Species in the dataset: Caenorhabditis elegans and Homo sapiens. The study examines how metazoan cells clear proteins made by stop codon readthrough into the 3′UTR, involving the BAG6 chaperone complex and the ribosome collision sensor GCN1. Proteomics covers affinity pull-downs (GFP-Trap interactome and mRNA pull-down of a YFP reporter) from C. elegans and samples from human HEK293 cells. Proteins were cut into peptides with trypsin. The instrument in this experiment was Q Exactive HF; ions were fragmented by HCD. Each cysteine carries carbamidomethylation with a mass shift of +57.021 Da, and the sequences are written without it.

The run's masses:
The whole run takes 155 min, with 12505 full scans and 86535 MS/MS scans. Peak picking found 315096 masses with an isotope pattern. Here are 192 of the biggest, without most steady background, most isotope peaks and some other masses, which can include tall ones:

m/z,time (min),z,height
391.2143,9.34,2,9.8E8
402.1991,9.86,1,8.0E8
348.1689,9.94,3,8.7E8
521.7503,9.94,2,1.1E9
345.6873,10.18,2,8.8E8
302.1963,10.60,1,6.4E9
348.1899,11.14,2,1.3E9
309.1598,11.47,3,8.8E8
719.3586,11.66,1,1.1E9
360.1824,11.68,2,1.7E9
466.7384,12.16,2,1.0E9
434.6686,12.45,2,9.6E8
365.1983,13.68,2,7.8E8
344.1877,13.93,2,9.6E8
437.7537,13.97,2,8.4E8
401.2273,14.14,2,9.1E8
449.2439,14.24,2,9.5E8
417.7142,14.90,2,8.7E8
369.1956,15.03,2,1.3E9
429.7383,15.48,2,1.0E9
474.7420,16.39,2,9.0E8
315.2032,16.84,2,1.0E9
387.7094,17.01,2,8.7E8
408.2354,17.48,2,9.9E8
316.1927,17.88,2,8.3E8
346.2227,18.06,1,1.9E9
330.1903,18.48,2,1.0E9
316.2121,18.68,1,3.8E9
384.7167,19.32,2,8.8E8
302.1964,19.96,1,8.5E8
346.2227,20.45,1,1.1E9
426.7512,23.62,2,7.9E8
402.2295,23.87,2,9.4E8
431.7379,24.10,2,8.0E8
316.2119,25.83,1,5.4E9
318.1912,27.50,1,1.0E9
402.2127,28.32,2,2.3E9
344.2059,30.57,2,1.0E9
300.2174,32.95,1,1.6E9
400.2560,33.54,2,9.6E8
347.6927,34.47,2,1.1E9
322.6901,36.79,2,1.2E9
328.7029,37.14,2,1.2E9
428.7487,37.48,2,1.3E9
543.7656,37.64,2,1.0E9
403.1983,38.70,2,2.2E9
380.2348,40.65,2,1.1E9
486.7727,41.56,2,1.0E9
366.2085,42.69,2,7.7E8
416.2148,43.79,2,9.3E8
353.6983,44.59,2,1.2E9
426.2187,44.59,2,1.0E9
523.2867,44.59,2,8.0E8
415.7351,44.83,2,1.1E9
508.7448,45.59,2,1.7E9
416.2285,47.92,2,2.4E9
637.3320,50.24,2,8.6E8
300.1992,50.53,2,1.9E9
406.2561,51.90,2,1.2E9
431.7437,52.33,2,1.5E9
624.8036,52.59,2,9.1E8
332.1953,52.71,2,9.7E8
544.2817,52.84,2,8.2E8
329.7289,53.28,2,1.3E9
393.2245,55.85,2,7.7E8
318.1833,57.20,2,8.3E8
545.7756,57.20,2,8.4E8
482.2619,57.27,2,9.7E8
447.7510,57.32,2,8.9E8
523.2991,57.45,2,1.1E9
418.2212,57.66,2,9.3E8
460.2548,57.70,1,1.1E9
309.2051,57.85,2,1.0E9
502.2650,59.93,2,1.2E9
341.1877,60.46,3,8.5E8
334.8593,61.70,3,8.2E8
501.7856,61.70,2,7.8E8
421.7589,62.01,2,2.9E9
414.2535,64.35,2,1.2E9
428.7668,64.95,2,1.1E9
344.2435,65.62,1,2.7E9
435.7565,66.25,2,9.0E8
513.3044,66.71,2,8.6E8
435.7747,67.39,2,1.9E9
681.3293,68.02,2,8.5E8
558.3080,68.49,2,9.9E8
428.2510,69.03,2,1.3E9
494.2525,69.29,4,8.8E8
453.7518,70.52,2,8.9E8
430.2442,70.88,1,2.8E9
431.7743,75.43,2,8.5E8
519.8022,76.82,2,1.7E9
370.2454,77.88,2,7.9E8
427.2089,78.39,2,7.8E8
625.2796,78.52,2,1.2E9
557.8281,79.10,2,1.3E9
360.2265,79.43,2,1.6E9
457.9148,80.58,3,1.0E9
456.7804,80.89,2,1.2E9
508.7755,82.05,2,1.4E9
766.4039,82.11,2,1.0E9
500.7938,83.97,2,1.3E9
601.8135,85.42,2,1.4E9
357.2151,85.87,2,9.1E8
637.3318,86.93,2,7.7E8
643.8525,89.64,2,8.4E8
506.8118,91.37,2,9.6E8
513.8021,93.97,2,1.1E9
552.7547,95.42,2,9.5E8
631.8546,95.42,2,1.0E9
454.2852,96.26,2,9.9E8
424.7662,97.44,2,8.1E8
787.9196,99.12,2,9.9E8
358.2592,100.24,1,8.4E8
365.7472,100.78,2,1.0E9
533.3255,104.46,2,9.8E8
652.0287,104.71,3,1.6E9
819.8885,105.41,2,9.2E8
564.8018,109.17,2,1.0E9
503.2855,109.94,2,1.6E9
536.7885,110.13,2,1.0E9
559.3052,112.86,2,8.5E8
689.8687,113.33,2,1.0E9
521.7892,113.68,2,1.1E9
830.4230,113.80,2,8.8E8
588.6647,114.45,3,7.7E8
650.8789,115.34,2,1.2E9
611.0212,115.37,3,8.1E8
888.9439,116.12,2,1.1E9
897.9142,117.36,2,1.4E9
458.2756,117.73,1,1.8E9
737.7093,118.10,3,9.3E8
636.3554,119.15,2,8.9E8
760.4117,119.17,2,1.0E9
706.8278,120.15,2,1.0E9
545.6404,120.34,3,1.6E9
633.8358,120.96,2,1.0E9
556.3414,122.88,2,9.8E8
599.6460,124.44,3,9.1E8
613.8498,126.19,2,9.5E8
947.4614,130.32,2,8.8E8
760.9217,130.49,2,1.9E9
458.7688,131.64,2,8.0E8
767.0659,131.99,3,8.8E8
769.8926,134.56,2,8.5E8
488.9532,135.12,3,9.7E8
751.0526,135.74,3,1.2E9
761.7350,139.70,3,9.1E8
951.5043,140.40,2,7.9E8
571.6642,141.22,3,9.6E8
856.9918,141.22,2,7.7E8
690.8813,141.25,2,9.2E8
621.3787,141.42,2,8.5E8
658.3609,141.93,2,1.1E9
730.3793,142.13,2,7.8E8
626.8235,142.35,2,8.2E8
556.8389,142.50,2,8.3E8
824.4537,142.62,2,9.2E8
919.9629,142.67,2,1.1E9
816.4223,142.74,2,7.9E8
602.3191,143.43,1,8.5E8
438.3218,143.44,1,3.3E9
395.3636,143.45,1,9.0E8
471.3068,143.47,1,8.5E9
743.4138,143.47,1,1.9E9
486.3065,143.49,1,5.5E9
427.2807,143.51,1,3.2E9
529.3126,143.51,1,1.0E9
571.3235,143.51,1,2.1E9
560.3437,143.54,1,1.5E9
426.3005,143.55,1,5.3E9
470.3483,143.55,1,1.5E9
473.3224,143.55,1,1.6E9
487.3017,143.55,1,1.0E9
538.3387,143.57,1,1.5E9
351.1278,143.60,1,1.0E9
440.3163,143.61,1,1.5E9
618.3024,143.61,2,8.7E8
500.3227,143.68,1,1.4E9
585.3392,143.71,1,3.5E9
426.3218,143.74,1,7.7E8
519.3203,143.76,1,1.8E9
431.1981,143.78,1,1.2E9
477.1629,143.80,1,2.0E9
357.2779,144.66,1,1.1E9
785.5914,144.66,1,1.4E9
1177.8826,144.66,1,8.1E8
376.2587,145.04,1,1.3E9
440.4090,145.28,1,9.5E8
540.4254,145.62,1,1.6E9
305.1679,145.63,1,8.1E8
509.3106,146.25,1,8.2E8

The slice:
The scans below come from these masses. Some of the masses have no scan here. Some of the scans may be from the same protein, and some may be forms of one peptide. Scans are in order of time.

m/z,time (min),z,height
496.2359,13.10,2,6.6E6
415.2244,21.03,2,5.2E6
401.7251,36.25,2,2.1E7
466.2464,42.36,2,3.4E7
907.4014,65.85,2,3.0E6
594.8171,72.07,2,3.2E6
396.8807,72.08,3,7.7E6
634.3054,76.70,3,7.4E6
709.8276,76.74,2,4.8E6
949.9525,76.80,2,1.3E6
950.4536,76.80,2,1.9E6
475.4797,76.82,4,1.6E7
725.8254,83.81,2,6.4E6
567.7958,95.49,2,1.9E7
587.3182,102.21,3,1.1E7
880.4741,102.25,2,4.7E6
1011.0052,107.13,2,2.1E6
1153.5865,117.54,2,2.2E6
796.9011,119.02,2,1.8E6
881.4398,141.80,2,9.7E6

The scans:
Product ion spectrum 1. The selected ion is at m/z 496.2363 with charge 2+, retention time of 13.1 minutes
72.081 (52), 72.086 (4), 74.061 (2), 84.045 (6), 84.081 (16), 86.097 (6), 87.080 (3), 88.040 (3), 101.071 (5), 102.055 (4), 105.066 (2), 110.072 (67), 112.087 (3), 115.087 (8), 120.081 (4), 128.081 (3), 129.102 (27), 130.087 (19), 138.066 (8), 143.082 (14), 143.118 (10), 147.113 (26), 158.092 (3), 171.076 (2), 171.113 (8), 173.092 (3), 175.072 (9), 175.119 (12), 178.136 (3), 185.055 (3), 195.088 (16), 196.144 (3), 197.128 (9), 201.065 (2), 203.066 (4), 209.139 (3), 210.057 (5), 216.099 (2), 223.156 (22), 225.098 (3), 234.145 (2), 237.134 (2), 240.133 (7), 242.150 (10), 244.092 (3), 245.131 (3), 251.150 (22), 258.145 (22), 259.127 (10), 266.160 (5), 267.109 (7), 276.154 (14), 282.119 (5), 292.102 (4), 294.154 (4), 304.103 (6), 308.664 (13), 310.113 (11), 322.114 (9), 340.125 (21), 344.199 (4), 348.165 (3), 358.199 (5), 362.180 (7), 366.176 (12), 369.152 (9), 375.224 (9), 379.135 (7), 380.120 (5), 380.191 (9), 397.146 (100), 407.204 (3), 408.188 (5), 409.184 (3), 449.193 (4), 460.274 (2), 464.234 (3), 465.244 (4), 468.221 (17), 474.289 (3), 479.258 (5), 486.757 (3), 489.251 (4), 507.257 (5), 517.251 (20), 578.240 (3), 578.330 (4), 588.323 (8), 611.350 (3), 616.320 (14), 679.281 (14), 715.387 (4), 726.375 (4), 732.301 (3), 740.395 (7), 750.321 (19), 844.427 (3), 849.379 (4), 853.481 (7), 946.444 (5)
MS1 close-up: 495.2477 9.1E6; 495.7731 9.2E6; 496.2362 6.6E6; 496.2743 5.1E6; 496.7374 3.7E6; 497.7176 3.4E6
Shortlist: {"AAVATENCR": "99%"}
Fragment matches: 175.119 -> y1 | 449.193 -> y3 | 578.240 -> y4 | 679.281 -> y5 | 750.321 -> y6 | 143.082 -> b2 | 242.150 -> b3 | 158.092 -> y1-NH3 | 115.087 -> a2 | 72.081 -> immonium V | 74.061 -> immonium T | 84.045 -> immonium E-H2O | 102.055 -> immonium E | 112.087 -> immonium R-NH3

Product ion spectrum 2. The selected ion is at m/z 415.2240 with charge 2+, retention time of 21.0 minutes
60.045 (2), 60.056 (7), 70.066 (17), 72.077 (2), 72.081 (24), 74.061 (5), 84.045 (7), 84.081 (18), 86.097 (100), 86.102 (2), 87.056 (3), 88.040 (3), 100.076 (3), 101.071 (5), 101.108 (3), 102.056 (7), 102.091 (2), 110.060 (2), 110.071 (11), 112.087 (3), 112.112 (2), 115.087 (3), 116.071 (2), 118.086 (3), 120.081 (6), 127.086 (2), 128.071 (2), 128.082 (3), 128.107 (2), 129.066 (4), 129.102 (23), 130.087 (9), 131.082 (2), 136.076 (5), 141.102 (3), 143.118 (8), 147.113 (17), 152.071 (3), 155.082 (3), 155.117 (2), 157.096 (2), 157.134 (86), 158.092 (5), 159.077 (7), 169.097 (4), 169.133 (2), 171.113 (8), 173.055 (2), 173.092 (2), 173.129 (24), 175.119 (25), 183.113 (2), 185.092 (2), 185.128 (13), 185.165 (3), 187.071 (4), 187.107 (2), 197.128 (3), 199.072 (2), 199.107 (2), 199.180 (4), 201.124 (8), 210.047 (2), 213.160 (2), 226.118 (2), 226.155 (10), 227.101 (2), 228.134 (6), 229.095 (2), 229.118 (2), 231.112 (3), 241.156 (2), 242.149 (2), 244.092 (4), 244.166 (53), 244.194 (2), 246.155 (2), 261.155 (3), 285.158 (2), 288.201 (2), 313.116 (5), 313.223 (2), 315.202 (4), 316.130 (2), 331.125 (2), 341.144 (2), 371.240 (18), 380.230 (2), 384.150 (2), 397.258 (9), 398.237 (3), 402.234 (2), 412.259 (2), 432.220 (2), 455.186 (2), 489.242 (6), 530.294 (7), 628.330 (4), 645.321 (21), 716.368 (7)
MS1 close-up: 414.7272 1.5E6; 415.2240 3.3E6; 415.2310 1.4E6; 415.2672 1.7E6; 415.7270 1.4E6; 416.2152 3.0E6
Shortlist: {"AIDGASAPK": "98%"}
Fragment matches: 147.113 -> y1 | 244.166 -> y2 | 315.202 -> y3 | 402.234 -> y4 | 530.294 -> y6 | 645.321 -> y7 | 185.128 -> b2 | 129.102 -> y1-H2O | 130.087 -> y1-NH3 | 226.155 -> y2-H2O | 228.134 -> y5-H2O++ | 157.134 -> a2 | 101.071 -> internal-GA-CO | 129.066 -> internal-GA | 131.082 -> internal-AS-CO | 141.102 -> internal-AP-CO | 159.077 -> internal-AS | 169.097 -> internal-AP | 173.055 -> internal-DG | 201.124 -> internal-ID-CO | 229.118 -> internal-ID | 244.092 -> internal-DGA | 331.125 -> internal-DGAS | 60.045 -> immonium S | 70.066 -> immonium P | 84.081 -> immonium K-NH3 | 86.097 -> immonium L/I | 88.040 -> immonium D | 101.108 -> immonium K

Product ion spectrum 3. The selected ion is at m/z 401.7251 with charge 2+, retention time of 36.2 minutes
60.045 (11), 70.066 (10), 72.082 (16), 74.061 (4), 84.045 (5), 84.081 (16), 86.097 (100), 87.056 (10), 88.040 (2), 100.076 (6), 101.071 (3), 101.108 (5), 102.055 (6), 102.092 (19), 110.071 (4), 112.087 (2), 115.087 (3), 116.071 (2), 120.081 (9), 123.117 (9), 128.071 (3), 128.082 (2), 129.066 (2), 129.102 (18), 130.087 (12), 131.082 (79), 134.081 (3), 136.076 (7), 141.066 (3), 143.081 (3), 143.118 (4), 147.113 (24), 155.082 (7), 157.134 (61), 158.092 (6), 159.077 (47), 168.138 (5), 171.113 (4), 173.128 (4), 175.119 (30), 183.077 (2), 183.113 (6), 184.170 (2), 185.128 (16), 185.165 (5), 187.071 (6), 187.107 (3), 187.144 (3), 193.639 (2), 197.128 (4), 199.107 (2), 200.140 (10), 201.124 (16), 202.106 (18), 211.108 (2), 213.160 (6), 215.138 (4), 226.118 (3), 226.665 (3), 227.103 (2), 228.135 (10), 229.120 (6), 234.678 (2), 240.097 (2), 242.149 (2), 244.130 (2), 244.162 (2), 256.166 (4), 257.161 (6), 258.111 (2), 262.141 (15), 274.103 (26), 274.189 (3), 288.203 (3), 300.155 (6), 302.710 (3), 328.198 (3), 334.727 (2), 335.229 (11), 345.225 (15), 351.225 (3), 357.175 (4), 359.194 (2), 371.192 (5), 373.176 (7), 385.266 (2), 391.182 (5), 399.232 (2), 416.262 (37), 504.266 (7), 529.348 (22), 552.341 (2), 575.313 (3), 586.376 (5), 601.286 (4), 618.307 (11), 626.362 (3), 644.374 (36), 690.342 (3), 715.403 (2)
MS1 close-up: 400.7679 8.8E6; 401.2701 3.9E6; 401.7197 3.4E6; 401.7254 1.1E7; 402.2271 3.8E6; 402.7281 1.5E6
Shortlist: {"SADLAAVR": "99%"}
Fragment matches: 175.119 -> y1 | 274.189 -> y2 | 345.225 -> y3 | 416.262 -> y4 | 529.348 -> y5 | 644.374 -> y6 | 159.077 -> b2 | 274.103 -> b3 | 158.092 -> y1-NH3 | 257.161 -> y2-NH3 | 328.198 -> y3-NH3 | 399.232 -> y4-NH3 | 626.362 -> y6-H2O | 141.066 -> b2-H2O | 60.045 -> a1 | 131.082 -> a2 | 115.087 -> internal-AA-CO | 143.081 -> internal-AA | 143.118 -> internal-AV-CO | 157.134 -> internal-LA-CO | 171.113 -> internal-AV | 185.128 -> internal-LA | 187.071 -> internal-AD | 201.124 -> internal-DL-CO | 229.120 -> internal-DL | 242.149 -> internal-AAV | 256.166 -> internal-LAA | 300.155 -> internal-ADL | 371.192 -> internal-ADLA | 72.082 -> immonium V | 86.097 -> immonium L/I | 88.040 -> immonium D | 112.087 -> immonium R-NH3

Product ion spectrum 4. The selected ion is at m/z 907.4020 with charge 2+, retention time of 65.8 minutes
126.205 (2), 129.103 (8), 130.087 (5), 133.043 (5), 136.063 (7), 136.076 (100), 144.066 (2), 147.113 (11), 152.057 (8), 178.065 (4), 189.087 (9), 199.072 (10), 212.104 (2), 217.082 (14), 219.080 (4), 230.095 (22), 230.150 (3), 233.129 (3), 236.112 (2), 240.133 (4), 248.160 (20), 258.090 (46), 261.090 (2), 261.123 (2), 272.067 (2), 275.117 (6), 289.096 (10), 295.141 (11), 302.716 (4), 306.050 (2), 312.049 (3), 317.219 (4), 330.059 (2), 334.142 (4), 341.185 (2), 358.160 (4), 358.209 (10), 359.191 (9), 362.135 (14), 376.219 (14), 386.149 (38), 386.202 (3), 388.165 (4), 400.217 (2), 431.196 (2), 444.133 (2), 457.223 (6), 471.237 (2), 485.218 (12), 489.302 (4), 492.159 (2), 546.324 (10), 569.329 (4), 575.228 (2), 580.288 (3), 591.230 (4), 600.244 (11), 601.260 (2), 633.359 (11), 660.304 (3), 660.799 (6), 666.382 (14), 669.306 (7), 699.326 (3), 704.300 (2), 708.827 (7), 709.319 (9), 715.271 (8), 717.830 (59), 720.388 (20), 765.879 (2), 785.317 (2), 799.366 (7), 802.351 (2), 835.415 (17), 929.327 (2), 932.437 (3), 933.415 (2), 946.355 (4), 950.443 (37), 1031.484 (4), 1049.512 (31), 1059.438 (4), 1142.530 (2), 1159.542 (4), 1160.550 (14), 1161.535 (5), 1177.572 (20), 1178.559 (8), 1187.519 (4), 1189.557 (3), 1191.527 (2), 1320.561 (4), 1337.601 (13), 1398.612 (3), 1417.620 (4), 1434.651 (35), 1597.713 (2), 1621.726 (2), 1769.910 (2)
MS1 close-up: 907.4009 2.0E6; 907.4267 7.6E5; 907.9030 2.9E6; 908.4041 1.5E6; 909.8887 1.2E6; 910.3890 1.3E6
Shortlist: {"DTYPCQVDDSSGLQTK": "99%"}
Fragment matches: 147.113 -> y1 | 248.160 -> y2 | 376.219 -> y3 | 489.302 -> y4 | 546.324 -> y5 | 633.359 -> y6 | 720.388 -> y7 | 835.415 -> y8 | 950.443 -> y9 | 1049.512 -> y10 | 1177.572 -> y11 | 1337.601 -> y12 | 669.306 -> y12++ | 1434.651 -> y13 | 717.830 -> y13++ | 1597.713 -> y14 | 799.366 -> y14++ | 217.082 -> b2 | 129.103 -> y1-H2O | 130.087 -> y1-NH3 | 230.150 -> y2-H2O | 358.209 -> y3-H2O | 359.191 -> y3-NH3 | 932.437 -> y9-H2O | 933.415 -> y9-NH3 | 1160.550 -> y11-NH3 | 580.288 -> y11-H2O++ | 660.304 -> y12-H2O++ | 1417.620 -> y13-NH3 | 708.827 -> y13-H2O++ | 709.319 -> y13-NH3++ | 199.072 -> b2-H2O | 362.135 -> b3-H2O | 189.087 -> a2 | 230.095 -> internal-PC-CO | 233.129 -> internal-YP-CO | 258.090 -> internal-PC | 261.123 -> internal-YP | 289.096 -> internal-CQ | 386.149 -> internal-PCQ | 386.202 -> internal-SGLQ | 388.165 -> internal-CQV | 400.217 -> internal-GLQT | 485.218 -> internal-PCQV | 600.244 -> internal-PCQVD | 715.271 -> internal-PCQVDD | 133.043 -> immonium C(cam) | 136.076 -> immonium Y

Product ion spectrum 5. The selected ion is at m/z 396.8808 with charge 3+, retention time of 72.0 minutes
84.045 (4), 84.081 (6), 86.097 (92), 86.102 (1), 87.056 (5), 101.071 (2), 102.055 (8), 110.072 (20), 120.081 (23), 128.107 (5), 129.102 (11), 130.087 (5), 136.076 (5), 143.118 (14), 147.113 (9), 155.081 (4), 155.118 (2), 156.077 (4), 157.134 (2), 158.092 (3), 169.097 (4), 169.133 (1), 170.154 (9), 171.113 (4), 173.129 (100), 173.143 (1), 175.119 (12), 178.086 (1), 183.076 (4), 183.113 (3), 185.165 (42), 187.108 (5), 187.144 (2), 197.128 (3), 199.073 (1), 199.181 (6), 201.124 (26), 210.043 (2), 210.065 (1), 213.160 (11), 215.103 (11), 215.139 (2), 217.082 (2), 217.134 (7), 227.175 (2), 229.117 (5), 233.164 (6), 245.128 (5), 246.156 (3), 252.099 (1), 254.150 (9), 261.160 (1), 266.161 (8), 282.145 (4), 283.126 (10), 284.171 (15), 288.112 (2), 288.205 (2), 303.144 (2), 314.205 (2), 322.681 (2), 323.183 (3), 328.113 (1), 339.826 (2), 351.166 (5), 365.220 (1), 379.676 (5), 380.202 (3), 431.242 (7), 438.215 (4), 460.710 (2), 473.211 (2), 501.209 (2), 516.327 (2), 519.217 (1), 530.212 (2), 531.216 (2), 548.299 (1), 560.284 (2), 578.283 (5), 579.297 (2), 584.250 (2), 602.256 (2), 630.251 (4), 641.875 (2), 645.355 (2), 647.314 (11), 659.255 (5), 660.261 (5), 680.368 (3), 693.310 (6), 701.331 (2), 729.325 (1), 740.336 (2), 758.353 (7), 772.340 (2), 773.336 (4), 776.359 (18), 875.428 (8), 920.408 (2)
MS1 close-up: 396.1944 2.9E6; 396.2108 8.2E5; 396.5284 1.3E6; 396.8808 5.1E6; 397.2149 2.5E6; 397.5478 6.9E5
Shortlist: {"SLIVESEFHK": "99%"}
Fragment matches: 147.113 -> y1 | 284.171 -> y2 | 431.242 -> y3 | 560.284 -> y4 | 647.314 -> y5 | 776.359 -> y6 | 875.428 -> y7 | 438.215 -> y7++ | 201.124 -> b2 | 314.205 -> b3 | 129.102 -> y1-H2O | 130.087 -> y1-NH3 | 266.161 -> y2-H2O | 758.353 -> y6-H2O | 379.676 -> y6-H2O++ | 183.113 -> b2-H2O | 173.129 -> a2 | 185.165 -> internal-IV-CO | 199.073 -> internal-ES-H2O | 199.181 -> internal-LI-CO | 213.160 -> internal-IV | 217.082 -> internal-ES | 227.175 -> internal-LI | 229.117 -> internal-VE | 501.209 -> internal-SEFH | 84.045 -> immonium E-H2O | 84.081 -> immonium K-NH3 | 86.097 -> immonium L/I | 102.055 -> immonium E | 110.072 -> immonium H | 120.081 -> immonium F

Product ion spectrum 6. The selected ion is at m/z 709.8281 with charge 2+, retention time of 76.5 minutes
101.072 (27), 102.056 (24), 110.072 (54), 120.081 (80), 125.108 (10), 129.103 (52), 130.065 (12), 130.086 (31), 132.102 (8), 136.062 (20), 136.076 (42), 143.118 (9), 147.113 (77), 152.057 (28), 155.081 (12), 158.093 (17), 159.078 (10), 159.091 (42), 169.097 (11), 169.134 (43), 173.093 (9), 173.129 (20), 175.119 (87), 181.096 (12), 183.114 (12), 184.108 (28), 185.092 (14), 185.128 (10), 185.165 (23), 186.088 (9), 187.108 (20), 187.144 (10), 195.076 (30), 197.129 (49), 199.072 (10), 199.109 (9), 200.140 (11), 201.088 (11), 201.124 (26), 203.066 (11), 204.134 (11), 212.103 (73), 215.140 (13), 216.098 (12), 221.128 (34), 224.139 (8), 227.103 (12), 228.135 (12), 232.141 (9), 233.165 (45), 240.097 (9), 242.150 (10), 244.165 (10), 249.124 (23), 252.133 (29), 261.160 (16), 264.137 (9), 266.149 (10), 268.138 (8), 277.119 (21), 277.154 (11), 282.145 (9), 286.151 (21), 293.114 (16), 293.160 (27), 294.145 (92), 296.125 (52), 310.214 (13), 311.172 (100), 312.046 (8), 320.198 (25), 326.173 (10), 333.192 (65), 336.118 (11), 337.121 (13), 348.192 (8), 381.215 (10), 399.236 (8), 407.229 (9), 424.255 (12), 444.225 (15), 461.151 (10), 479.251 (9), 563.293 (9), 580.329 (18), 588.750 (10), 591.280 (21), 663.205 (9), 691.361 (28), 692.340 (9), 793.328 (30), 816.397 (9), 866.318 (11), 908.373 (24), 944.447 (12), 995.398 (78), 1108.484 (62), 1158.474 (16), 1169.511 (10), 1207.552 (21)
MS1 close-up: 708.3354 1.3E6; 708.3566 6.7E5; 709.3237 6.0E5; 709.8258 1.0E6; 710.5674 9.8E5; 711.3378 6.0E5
Shortlist: {"NPVLSDSDEEWK": "99%"}
Fragment matches: 147.113 -> y1 | 333.192 -> y2 | 591.280 -> y4 | 793.328 -> y6 | 908.373 -> y7 | 995.398 -> y8 | 1108.484 -> y9 | 1207.552 -> y10 | 212.103 -> b2 | 311.172 -> b3 | 424.255 -> b4 | 129.103 -> y1-H2O | 130.086 -> y1-NH3 | 444.225 -> y3-H2O | 195.076 -> b2-NH3 | 293.160 -> b3-H2O | 294.145 -> b3-NH3 | 407.229 -> b4-NH3 | 184.108 -> a2 | 310.214 -> internal-PVL | 461.151 -> internal-SDEE | 102.056 -> immonium E | 159.091 -> immonium W

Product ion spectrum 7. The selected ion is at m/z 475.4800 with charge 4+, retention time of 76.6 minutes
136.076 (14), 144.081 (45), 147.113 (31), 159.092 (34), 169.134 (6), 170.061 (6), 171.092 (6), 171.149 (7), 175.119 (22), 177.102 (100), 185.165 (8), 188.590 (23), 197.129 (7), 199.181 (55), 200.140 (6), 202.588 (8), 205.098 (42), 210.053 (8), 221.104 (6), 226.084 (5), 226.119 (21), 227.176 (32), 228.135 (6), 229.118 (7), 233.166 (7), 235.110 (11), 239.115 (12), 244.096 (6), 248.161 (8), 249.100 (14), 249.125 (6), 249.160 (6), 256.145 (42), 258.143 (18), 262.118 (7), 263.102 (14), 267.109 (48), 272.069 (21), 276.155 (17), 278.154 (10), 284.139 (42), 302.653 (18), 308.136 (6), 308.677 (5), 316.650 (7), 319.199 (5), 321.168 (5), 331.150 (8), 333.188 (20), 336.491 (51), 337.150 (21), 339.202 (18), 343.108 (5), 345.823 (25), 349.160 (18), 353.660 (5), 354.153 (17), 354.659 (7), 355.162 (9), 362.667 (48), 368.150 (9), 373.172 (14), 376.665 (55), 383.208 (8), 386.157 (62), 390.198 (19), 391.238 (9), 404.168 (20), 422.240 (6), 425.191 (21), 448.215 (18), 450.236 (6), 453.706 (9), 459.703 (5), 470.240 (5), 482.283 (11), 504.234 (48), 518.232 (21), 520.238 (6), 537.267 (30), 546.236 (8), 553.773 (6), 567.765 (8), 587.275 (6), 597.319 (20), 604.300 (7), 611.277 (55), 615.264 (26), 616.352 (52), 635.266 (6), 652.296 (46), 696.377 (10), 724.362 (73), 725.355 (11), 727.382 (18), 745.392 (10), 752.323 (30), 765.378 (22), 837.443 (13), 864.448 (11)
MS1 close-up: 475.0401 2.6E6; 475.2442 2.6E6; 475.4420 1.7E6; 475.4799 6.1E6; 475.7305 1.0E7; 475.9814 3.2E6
Shortlist: {"HEHPNHPWVIDFNEK": "99%"}
Fragment matches: 147.113 -> y1 | 276.155 -> y2 | 390.198 -> y3 | 537.267 -> y4 | 652.296 -> y5 | 765.378 -> y6 | 864.448 -> y7 | 267.109 -> b2 | 404.168 -> b3 | 202.588 -> b3++ | 615.264 -> b5 | 308.136 -> b5++ | 752.323 -> b6 | 376.665 -> b6++ | 425.191 -> b7++ | 518.232 -> b8++ | 345.823 -> b8+++ | 567.765 -> b9++ | 258.143 -> y2-H2O | 373.172 -> y3-NH3 | 520.238 -> y4-NH3 | 635.266 -> y5-NH3 | 249.100 -> b2-H2O | 386.157 -> b3-H2O | 368.150 -> b6-NH3++ | 239.115 -> a2 | 349.160 -> internal-HPN | 383.208 -> internal-PWV | 159.092 -> immonium W

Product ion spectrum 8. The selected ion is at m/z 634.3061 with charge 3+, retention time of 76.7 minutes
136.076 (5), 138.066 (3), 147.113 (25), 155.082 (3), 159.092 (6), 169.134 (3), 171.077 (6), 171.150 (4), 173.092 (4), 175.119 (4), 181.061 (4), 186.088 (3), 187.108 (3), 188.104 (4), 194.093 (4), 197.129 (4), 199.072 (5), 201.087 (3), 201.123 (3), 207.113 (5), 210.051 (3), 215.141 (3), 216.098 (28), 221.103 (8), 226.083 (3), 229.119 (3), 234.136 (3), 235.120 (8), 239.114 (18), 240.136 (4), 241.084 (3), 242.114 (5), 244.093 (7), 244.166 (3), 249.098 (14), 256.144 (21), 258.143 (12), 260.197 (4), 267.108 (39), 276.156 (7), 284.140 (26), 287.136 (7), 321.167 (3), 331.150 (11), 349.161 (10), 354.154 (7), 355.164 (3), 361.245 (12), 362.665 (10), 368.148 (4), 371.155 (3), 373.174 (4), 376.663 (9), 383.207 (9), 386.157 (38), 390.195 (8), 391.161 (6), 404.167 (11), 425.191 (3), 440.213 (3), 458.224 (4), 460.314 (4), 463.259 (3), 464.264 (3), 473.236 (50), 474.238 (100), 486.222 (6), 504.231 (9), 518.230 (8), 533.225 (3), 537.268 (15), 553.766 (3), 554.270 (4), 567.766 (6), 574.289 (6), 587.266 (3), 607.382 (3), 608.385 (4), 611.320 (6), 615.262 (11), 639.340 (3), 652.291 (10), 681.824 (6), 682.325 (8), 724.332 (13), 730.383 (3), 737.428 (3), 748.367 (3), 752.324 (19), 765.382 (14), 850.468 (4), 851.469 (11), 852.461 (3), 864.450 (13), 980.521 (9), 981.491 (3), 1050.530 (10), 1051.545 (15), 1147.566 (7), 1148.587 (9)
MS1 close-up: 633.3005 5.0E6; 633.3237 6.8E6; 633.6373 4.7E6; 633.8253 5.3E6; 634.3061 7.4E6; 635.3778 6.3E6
Shortlist: {"HEHPNHPWVIDFNEK via the M+2 peak": "99%"}
Fragment matches: 147.113 -> y1 | 276.156 -> y2 | 390.195 -> y3 | 537.268 -> y4 | 652.291 -> y5 | 765.382 -> y6 | 864.450 -> y7 | 1050.530 -> y8 | 1147.566 -> y9 | 574.289 -> y9++ | 748.367 -> y12++ | 267.108 -> b2 | 404.167 -> b3 | 615.262 -> b5 | 752.324 -> b6 | 376.663 -> b6++ | 425.191 -> b7++ | 518.230 -> b8++ | 567.766 -> b9++ | 681.824 -> b11++ | 258.143 -> y2-H2O | 373.174 -> y3-NH3 | 249.098 -> b2-H2O | 386.157 -> b3-H2O | 368.148 -> b6-NH3++ | 239.114 -> a2 | 587.266 -> a5 | 724.332 -> a6 | 349.161 -> internal-HPN | 383.207 -> internal-PWV | 391.161 -> internal-FNE | 486.222 -> internal-HPNH | 611.320 -> internal-PWVID | 159.092 -> immonium W | 682.325 -> b11++ isotope

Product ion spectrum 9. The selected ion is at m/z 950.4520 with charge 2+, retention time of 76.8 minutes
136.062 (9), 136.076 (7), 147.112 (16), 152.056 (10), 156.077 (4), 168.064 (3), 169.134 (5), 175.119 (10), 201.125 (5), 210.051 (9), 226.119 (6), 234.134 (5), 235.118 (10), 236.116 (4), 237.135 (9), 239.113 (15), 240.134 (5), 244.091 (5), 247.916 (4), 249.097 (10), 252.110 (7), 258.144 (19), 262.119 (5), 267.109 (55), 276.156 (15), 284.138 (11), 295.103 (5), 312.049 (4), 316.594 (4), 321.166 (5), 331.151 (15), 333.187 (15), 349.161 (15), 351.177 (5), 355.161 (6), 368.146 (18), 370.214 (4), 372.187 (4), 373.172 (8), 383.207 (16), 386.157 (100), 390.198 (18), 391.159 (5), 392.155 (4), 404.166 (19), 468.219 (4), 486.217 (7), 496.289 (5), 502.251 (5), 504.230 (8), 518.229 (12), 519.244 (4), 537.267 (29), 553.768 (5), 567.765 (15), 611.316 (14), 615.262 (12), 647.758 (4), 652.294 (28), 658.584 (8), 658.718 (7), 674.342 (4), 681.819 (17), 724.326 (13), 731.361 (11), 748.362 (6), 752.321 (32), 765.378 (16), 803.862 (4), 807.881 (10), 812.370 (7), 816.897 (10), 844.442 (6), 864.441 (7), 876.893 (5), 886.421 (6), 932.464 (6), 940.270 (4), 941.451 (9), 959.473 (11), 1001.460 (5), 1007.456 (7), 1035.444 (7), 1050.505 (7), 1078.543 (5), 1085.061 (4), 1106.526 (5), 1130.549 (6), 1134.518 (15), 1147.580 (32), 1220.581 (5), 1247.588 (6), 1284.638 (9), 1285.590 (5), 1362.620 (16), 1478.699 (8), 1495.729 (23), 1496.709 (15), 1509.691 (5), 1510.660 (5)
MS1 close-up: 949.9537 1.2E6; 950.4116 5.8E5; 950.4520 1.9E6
Shortlist: {"HEHPNHPWVIDFNEK via the M+1 peak": "99%"}
Fragment matches: 147.112 -> y1 | 276.156 -> y2 | 390.198 -> y3 | 537.267 -> y4 | 652.294 -> y5 | 765.378 -> y6 | 864.441 -> y7 | 1050.505 -> y8 | 1147.580 -> y9 | 1284.638 -> y10 | 1495.729 -> y12 | 748.362 -> y12++ | 816.897 -> y13++ | 267.109 -> b2 | 404.166 -> b3 | 615.262 -> b5 | 752.321 -> b6 | 1035.444 -> b8 | 518.229 -> b8++ | 1134.518 -> b9 | 567.765 -> b9++ | 1247.588 -> b10 | 1362.620 -> b11 | 681.819 -> b11++ | 1509.691 -> b12 | 812.370 -> b13++ | 876.893 -> b14++ | 258.144 -> y2-H2O | 372.187 -> y3-H2O | 373.172 -> y3-NH3 | 1130.549 -> y9-NH3 | 1478.699 -> y12-NH3 | 807.881 -> y13-H2O++ | 249.097 -> b2-H2O | 386.157 -> b3-H2O | 803.862 -> b13-NH3++ | 239.113 -> a2 | 724.326 -> a6 | 1007.456 -> a8 | 1106.526 -> a9 | 941.451 -> p-NH3++ | 235.118 -> internal-HP | 244.091 -> internal-NE | 252.110 -> internal-NH | 262.119 -> internal-FN | 284.138 -> internal-PW | 349.161 -> internal-HPN | 383.207 -> internal-PWV | 391.159 -> internal-FNE | 486.217 -> internal-HPNH | 496.289 -> internal-PWVI | 611.316 -> internal-PWVID | 731.361 -> internal-PNHPWV

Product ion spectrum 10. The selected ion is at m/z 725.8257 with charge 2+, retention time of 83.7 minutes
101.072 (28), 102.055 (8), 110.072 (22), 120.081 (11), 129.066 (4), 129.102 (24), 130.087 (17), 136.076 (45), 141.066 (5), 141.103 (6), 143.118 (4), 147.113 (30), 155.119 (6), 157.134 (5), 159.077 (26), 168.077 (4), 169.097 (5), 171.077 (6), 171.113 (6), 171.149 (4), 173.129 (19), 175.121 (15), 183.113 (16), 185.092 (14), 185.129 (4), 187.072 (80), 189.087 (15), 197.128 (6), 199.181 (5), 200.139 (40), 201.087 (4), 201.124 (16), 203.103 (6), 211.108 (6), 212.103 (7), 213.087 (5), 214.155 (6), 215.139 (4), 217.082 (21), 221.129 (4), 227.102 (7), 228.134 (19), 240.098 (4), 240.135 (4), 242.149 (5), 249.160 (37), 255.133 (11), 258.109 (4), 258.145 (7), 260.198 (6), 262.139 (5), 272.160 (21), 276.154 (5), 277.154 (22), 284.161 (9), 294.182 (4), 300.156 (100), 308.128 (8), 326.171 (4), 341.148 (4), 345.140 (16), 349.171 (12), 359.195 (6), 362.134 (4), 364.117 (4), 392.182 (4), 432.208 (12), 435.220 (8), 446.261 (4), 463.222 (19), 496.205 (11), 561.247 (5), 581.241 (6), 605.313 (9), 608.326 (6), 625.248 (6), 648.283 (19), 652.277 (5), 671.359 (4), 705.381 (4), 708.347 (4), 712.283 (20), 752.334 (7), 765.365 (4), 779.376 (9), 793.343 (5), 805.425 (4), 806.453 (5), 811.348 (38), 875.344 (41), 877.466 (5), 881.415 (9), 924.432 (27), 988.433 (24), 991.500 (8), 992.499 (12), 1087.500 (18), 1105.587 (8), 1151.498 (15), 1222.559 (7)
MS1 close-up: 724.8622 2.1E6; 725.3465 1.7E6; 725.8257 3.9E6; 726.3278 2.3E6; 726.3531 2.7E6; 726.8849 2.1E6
Shortlist: {"DALYIYSEM[Oxidation]SDK": "99%"}
Fragment matches: 147.113 -> y1 | 262.139 -> y2 | 349.171 -> y3 | 496.205 -> y4 | 625.248 -> y5 | 712.283 -> y6 | 875.344 -> y7 | 988.433 -> y8 | 1151.498 -> y9 | 187.072 -> b2 | 300.156 -> b3 | 463.222 -> b4 | 129.102 -> y1-H2O | 130.087 -> y1-NH3 | 432.208 -> y4-CH4SO | 648.283 -> y6-CH4SO | 811.348 -> y7-CH4SO | 924.432 -> y8-CH4SO | 1087.500 -> y9-CH4SO | 159.077 -> a2 | 272.160 -> a3 | 364.117 -> internal-SEM[Oxidation] | 102.055 -> immonium E | 136.076 -> immonium Y

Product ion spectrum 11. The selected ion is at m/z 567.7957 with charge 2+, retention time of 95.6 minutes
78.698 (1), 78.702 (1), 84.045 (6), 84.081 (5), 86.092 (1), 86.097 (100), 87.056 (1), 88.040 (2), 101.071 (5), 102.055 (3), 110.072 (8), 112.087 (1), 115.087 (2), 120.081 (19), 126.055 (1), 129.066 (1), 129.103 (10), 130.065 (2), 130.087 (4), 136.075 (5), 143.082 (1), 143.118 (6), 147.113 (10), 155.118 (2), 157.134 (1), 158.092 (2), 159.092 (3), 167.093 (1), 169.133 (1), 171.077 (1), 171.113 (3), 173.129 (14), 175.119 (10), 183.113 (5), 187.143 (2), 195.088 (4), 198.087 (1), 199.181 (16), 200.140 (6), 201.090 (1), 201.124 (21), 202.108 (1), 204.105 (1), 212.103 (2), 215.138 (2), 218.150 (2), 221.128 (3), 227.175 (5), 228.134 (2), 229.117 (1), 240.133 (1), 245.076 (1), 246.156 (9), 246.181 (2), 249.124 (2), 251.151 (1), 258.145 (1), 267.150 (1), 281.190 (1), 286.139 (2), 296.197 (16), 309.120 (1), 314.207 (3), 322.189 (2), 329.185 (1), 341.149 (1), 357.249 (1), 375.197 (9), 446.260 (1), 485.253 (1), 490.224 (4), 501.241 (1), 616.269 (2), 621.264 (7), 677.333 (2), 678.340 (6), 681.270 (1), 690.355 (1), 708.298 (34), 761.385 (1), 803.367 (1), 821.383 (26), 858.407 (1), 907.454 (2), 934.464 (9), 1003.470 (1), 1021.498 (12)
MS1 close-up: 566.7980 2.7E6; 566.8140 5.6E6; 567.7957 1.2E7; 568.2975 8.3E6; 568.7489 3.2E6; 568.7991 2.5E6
Shortlist: {"ISIISMDEAR": "99%"}
Fragment matches: 175.119 -> y1 | 246.156 -> y2 | 375.197 -> y3 | 490.224 -> y4 | 621.264 -> y5 | 708.298 -> y6 | 821.383 -> y7 | 934.464 -> y8 | 1021.498 -> y9 | 201.124 -> b2 | 314.207 -> b3 | 158.092 -> y1-NH3 | 803.367 -> y7-H2O | 183.113 -> b2-H2O | 296.197 -> b3-H2O | 173.129 -> a2 | 199.181 -> internal-II-CO | 227.175 -> internal-II | 245.076 -> internal-DE | 84.045 -> immonium E-H2O | 86.097 -> immonium L/I | 88.040 -> immonium D | 102.055 -> immonium E | 112.087 -> immonium R-NH3

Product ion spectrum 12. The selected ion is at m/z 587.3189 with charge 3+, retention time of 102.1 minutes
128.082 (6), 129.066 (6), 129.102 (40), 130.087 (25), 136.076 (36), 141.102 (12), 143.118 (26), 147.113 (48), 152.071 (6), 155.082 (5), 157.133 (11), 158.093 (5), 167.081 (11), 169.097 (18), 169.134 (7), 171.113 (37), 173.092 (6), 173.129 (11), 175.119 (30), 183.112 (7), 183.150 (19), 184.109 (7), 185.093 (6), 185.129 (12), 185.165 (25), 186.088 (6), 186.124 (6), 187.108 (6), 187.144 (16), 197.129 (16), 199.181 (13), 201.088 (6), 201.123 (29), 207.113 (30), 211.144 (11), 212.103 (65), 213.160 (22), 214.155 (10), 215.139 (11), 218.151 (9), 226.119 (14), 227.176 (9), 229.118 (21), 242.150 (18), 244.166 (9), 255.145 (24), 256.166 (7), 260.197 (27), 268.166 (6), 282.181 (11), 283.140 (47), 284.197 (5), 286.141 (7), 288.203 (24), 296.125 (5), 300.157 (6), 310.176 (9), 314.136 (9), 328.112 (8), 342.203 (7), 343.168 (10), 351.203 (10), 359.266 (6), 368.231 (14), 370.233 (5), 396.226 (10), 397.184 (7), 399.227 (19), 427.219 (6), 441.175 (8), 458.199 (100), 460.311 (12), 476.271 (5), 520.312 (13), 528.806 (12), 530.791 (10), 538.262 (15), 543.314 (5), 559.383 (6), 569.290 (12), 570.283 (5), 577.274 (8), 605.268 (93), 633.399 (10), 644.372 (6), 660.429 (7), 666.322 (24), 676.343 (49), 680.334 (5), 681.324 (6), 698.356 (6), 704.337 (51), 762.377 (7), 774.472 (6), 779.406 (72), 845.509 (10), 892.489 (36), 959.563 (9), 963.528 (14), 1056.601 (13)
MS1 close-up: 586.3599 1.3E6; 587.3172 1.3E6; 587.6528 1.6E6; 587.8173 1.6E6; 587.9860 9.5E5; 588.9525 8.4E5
Shortlist: {"RADDFVPNANTVTVLK": "99%"}
Fragment matches: 147.113 -> y1 | 260.197 -> y2 | 359.266 -> y3 | 460.311 -> y4 | 559.383 -> y5 | 660.429 -> y6 | 774.472 -> y7 | 845.509 -> y8 | 1056.601 -> y10 | 528.806 -> y10++ | 343.168 -> b3 | 458.199 -> b4 | 605.268 -> b5 | 704.337 -> b6 | 129.102 -> y1-H2O | 130.087 -> y1-NH3 | 441.175 -> b4-NH3 | 577.274 -> a5 | 676.343 -> a6 | 283.140 -> internal-PNA | 397.184 -> internal-PNAN

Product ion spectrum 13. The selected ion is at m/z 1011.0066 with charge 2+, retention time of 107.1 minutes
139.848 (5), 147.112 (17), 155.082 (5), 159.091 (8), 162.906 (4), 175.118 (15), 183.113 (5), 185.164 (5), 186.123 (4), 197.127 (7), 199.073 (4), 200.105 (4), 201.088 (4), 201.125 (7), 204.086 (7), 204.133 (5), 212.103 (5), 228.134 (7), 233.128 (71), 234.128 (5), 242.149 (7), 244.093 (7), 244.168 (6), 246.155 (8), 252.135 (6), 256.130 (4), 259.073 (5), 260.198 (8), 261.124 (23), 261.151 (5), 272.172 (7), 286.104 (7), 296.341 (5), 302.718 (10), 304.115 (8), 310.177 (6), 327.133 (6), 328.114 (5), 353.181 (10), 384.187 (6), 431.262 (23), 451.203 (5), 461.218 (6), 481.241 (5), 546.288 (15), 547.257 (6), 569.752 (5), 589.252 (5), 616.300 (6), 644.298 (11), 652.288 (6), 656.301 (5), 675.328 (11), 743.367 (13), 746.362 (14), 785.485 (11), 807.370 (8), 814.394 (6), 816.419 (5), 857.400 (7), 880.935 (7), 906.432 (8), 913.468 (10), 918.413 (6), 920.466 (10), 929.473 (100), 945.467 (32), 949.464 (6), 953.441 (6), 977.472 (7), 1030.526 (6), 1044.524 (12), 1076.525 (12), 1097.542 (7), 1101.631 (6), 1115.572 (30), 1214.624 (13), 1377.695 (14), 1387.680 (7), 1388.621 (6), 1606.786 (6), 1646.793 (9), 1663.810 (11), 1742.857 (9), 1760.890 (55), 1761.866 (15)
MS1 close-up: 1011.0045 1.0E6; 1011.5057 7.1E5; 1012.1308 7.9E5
Shortlist: {"YPPGTQYVAVAQAEDGNLK": "99%"}
Fragment matches: 147.112 -> y1 | 260.198 -> y2 | 431.262 -> y4 | 546.288 -> y5 | 675.328 -> y6 | 746.362 -> y7 | 945.467 -> y9 | 1044.524 -> y10 | 1115.572 -> y11 | 1214.624 -> y12 | 1377.695 -> y13 | 1606.786 -> y15 | 1663.810 -> y16 | 1760.890 -> y17 | 880.935 -> y17++ | 929.473 -> y18++ | 261.124 -> b2 | 644.298 -> b6 | 807.370 -> b7 | 906.432 -> b8 | 977.472 -> b9 | 1076.525 -> b10 | 857.400 -> y8-NH3 | 1097.542 -> y11-H2O | 1646.793 -> y16-NH3 | 1742.857 -> y17-H2O | 920.466 -> y18-H2O++ | 233.128 -> a2 | 155.082 -> internal-PG | 201.088 -> internal-AE | 228.134 -> internal-NL | 242.149 -> internal-AVA | 252.135 -> internal-PPG | 256.130 -> internal-PGT | 353.181 -> internal-PPGT | 384.187 -> internal-PGTQ | 481.241 -> internal-PPGTQ

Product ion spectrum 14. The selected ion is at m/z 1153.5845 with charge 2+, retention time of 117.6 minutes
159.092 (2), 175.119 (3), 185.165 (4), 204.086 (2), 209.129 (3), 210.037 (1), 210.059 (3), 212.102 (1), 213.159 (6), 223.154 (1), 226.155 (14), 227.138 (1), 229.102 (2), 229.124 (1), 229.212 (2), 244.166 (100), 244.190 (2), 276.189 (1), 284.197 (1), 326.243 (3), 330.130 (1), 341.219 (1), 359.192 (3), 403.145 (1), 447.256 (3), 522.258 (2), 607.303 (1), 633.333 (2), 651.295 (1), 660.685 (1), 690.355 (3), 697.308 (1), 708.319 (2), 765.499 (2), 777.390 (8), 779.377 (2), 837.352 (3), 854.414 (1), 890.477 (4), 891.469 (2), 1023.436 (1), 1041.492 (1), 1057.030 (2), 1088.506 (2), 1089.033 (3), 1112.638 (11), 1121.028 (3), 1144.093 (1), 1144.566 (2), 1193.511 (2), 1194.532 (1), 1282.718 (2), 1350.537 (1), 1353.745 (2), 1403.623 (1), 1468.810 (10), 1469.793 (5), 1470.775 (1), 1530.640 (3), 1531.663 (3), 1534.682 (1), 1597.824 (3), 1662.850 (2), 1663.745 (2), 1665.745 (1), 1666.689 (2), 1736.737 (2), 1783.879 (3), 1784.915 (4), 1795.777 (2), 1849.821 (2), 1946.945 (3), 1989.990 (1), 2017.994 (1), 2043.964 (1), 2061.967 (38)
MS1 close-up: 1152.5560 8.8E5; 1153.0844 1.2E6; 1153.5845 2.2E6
Shortlist: {"LVLATTLREDGLADEGEYDPK via the M+1 peak": "99%"}
Fragment matches: 244.166 -> y2 | 359.192 -> y3 | 522.258 -> y4 | 651.295 -> y5 | 708.319 -> y6 | 837.352 -> y7 | 1023.436 -> y9 | 1193.511 -> y11 | 213.159 -> b2 | 326.243 -> b3 | 1112.638 -> b10 | 1282.718 -> b12 | 1468.810 -> b14 | 1597.824 -> b15 | 1783.879 -> b17 | 1946.945 -> b18 | 2061.967 -> b19 | 226.155 -> y2-H2O | 227.138 -> y2-NH3 | 2043.964 -> b19-H2O | 185.165 -> a2 | 1144.093 -> p-H2O++ | 1144.566 -> p-NH3++ | 284.197 -> internal-VLA

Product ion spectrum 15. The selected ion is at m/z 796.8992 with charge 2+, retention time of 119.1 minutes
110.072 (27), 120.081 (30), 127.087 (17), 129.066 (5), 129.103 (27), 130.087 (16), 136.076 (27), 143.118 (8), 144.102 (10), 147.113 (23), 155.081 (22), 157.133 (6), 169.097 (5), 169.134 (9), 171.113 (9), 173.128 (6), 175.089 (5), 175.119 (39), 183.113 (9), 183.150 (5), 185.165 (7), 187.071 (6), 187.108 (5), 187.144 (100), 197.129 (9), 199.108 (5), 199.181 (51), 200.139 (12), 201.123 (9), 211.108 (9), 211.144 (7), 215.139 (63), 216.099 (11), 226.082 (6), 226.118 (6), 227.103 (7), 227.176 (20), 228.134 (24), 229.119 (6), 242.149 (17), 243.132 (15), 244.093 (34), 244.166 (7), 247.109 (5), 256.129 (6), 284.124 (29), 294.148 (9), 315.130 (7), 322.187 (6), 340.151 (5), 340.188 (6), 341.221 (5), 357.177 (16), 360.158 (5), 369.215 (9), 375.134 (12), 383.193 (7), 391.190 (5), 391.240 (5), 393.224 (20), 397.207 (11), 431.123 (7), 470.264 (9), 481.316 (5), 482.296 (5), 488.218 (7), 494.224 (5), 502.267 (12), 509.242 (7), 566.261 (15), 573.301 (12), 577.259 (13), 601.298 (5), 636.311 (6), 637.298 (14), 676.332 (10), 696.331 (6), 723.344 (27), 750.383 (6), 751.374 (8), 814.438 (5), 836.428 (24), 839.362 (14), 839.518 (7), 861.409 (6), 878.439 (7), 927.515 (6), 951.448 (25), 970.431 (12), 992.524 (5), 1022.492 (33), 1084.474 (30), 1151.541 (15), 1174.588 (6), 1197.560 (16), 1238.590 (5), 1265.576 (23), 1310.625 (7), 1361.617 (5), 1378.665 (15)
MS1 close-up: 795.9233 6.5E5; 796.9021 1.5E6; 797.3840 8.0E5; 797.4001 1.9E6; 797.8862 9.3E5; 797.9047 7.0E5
Shortlist: {"TILNEADLSQDAFR": "99%"}
Fragment matches: 175.119 -> y1 | 322.187 -> y2 | 393.224 -> y3 | 636.311 -> y5 | 723.344 -> y6 | 836.428 -> y7 | 951.448 -> y8 | 1022.492 -> y9 | 1151.541 -> y10 | 1265.576 -> y11 | 1378.665 -> y12 | 215.139 -> b2 | 197.129 -> b2-H2O | 187.144 -> a2 | 315.130 -> internal-NEA | 341.221 -> internal-ILN | 357.177 -> internal-LNE | 470.264 -> internal-ILNE | 120.081 -> immonium F

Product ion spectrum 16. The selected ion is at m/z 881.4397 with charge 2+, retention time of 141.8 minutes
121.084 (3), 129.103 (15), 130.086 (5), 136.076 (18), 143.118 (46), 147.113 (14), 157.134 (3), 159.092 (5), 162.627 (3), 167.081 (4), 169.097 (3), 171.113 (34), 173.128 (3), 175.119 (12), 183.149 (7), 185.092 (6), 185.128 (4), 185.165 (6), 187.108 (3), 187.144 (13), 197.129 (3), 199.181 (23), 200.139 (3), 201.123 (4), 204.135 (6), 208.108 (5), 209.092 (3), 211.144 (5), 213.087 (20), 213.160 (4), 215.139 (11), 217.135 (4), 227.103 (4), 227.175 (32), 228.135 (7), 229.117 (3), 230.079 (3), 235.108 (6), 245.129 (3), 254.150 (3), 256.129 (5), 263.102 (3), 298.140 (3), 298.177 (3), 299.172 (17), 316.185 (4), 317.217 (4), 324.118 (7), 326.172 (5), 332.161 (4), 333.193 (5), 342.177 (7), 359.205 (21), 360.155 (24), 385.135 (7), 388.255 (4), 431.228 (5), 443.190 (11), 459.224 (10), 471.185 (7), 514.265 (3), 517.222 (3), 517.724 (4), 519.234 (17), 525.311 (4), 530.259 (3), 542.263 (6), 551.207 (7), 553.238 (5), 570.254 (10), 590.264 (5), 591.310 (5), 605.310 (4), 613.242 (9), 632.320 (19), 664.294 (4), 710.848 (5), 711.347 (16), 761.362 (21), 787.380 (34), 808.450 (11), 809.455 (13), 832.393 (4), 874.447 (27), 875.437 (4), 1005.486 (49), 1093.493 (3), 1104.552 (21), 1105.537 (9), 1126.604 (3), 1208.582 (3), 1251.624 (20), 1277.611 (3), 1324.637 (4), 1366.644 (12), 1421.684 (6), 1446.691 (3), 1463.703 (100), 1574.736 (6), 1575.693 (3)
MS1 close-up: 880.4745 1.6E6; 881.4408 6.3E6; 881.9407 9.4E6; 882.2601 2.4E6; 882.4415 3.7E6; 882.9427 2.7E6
Shortlist: {"AVQPDFVMLELCPSR": "99%"}
Fragment matches: 175.119 -> y1 | 359.205 -> y3 | 519.234 -> y4 | 632.320 -> y5 | 761.362 -> y6 | 874.447 -> y7 | 1005.486 -> y8 | 1104.552 -> y9 | 1251.624 -> y10 | 1366.644 -> y11 | 1463.703 -> y12 | 171.113 -> b2 | 299.172 -> b3 | 342.177 -> y3-NH3 | 1574.736 -> y13-NH3 | 787.380 -> y13-H2O++ | 143.118 -> a2 | 167.081 -> internal-PS-H2O | 185.092 -> internal-PS | 200.139 -> internal-VQ-CO | 213.087 -> internal-PD | 228.135 -> internal-VQ | 235.108 -> internal-DF-CO | 263.102 -> internal-DF | 360.155 -> internal-PDF | 459.224 -> internal-PDFV | 590.264 -> internal-PDFVM

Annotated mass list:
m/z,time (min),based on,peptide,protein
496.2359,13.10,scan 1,AAVATENCR,TraB domain-containing protein (H2KZA2)
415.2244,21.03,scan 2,AIDGASAPK,lin-40
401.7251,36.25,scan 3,SADLAAVR,cope-1
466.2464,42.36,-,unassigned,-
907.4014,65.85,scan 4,DTYPCQVDDSSGLQTK,lin-40
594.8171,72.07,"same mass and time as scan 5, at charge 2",SLIVESEFHK,lin-40
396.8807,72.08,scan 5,SLIVESEFHK,lin-40
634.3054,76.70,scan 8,HEHPNHPWVIDFNEK via the M+2 peak,cope-1
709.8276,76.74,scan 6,NPVLSDSDEEWK,TraB domain-containing protein (H2KZA2)
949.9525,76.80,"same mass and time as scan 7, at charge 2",HEHPNHPWVIDFNEK,cope-1
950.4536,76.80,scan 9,HEHPNHPWVIDFNEK via the M+1 peak,cope-1
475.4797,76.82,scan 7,HEHPNHPWVIDFNEK,cope-1
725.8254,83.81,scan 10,DALYIYSEM[Oxidation]SDK,cope-1
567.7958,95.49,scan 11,ISIISMDEAR,TraB domain-containing protein (H2KZA2)
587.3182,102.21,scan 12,RADDFVPNANTVTVLK,TraB domain-containing protein (H2KZA2)
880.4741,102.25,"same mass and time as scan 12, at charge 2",RADDFVPNANTVTVLK,TraB domain-containing protein (H2KZA2)
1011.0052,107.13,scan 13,YPPGTQYVAVAQAEDGNLK,ATP-dependent RNA helicase DDX1 (Q9N341)
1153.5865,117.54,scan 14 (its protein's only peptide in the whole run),LVLATTLREDGLADEGEYDPK via the M+1 peak,rpb-8 (rests on one peptide)
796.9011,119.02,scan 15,TILNEADLSQDAFR,cope-1
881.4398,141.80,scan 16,AVQPDFVMLELCPSR,TraB domain-containing protein (H2KZA2)

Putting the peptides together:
- Scans 1, 6, 11, 12 and 16: 5 peptides of TraB domain-containing protein (CELE_F38A5.2, H2KZA2). These scans cover residues 113-128, 139-150, 180-204 and 260-268 of its 452 residues.
- Scans 2, 4 and 5: 3 peptides of DIOX_N domain-containing protein (lin-40, O61907). These scans cover residues 401-409, 454-469 and 826-835 of its 1022 residues.
- Scans 3, 7, 8, 9, 10 and 15: 4 peptides of Coatomer subunit epsilon (cope-1, O62246). These scans cover residues 65-72, 111-124, 186-197 and 265-279 of its 292 residues.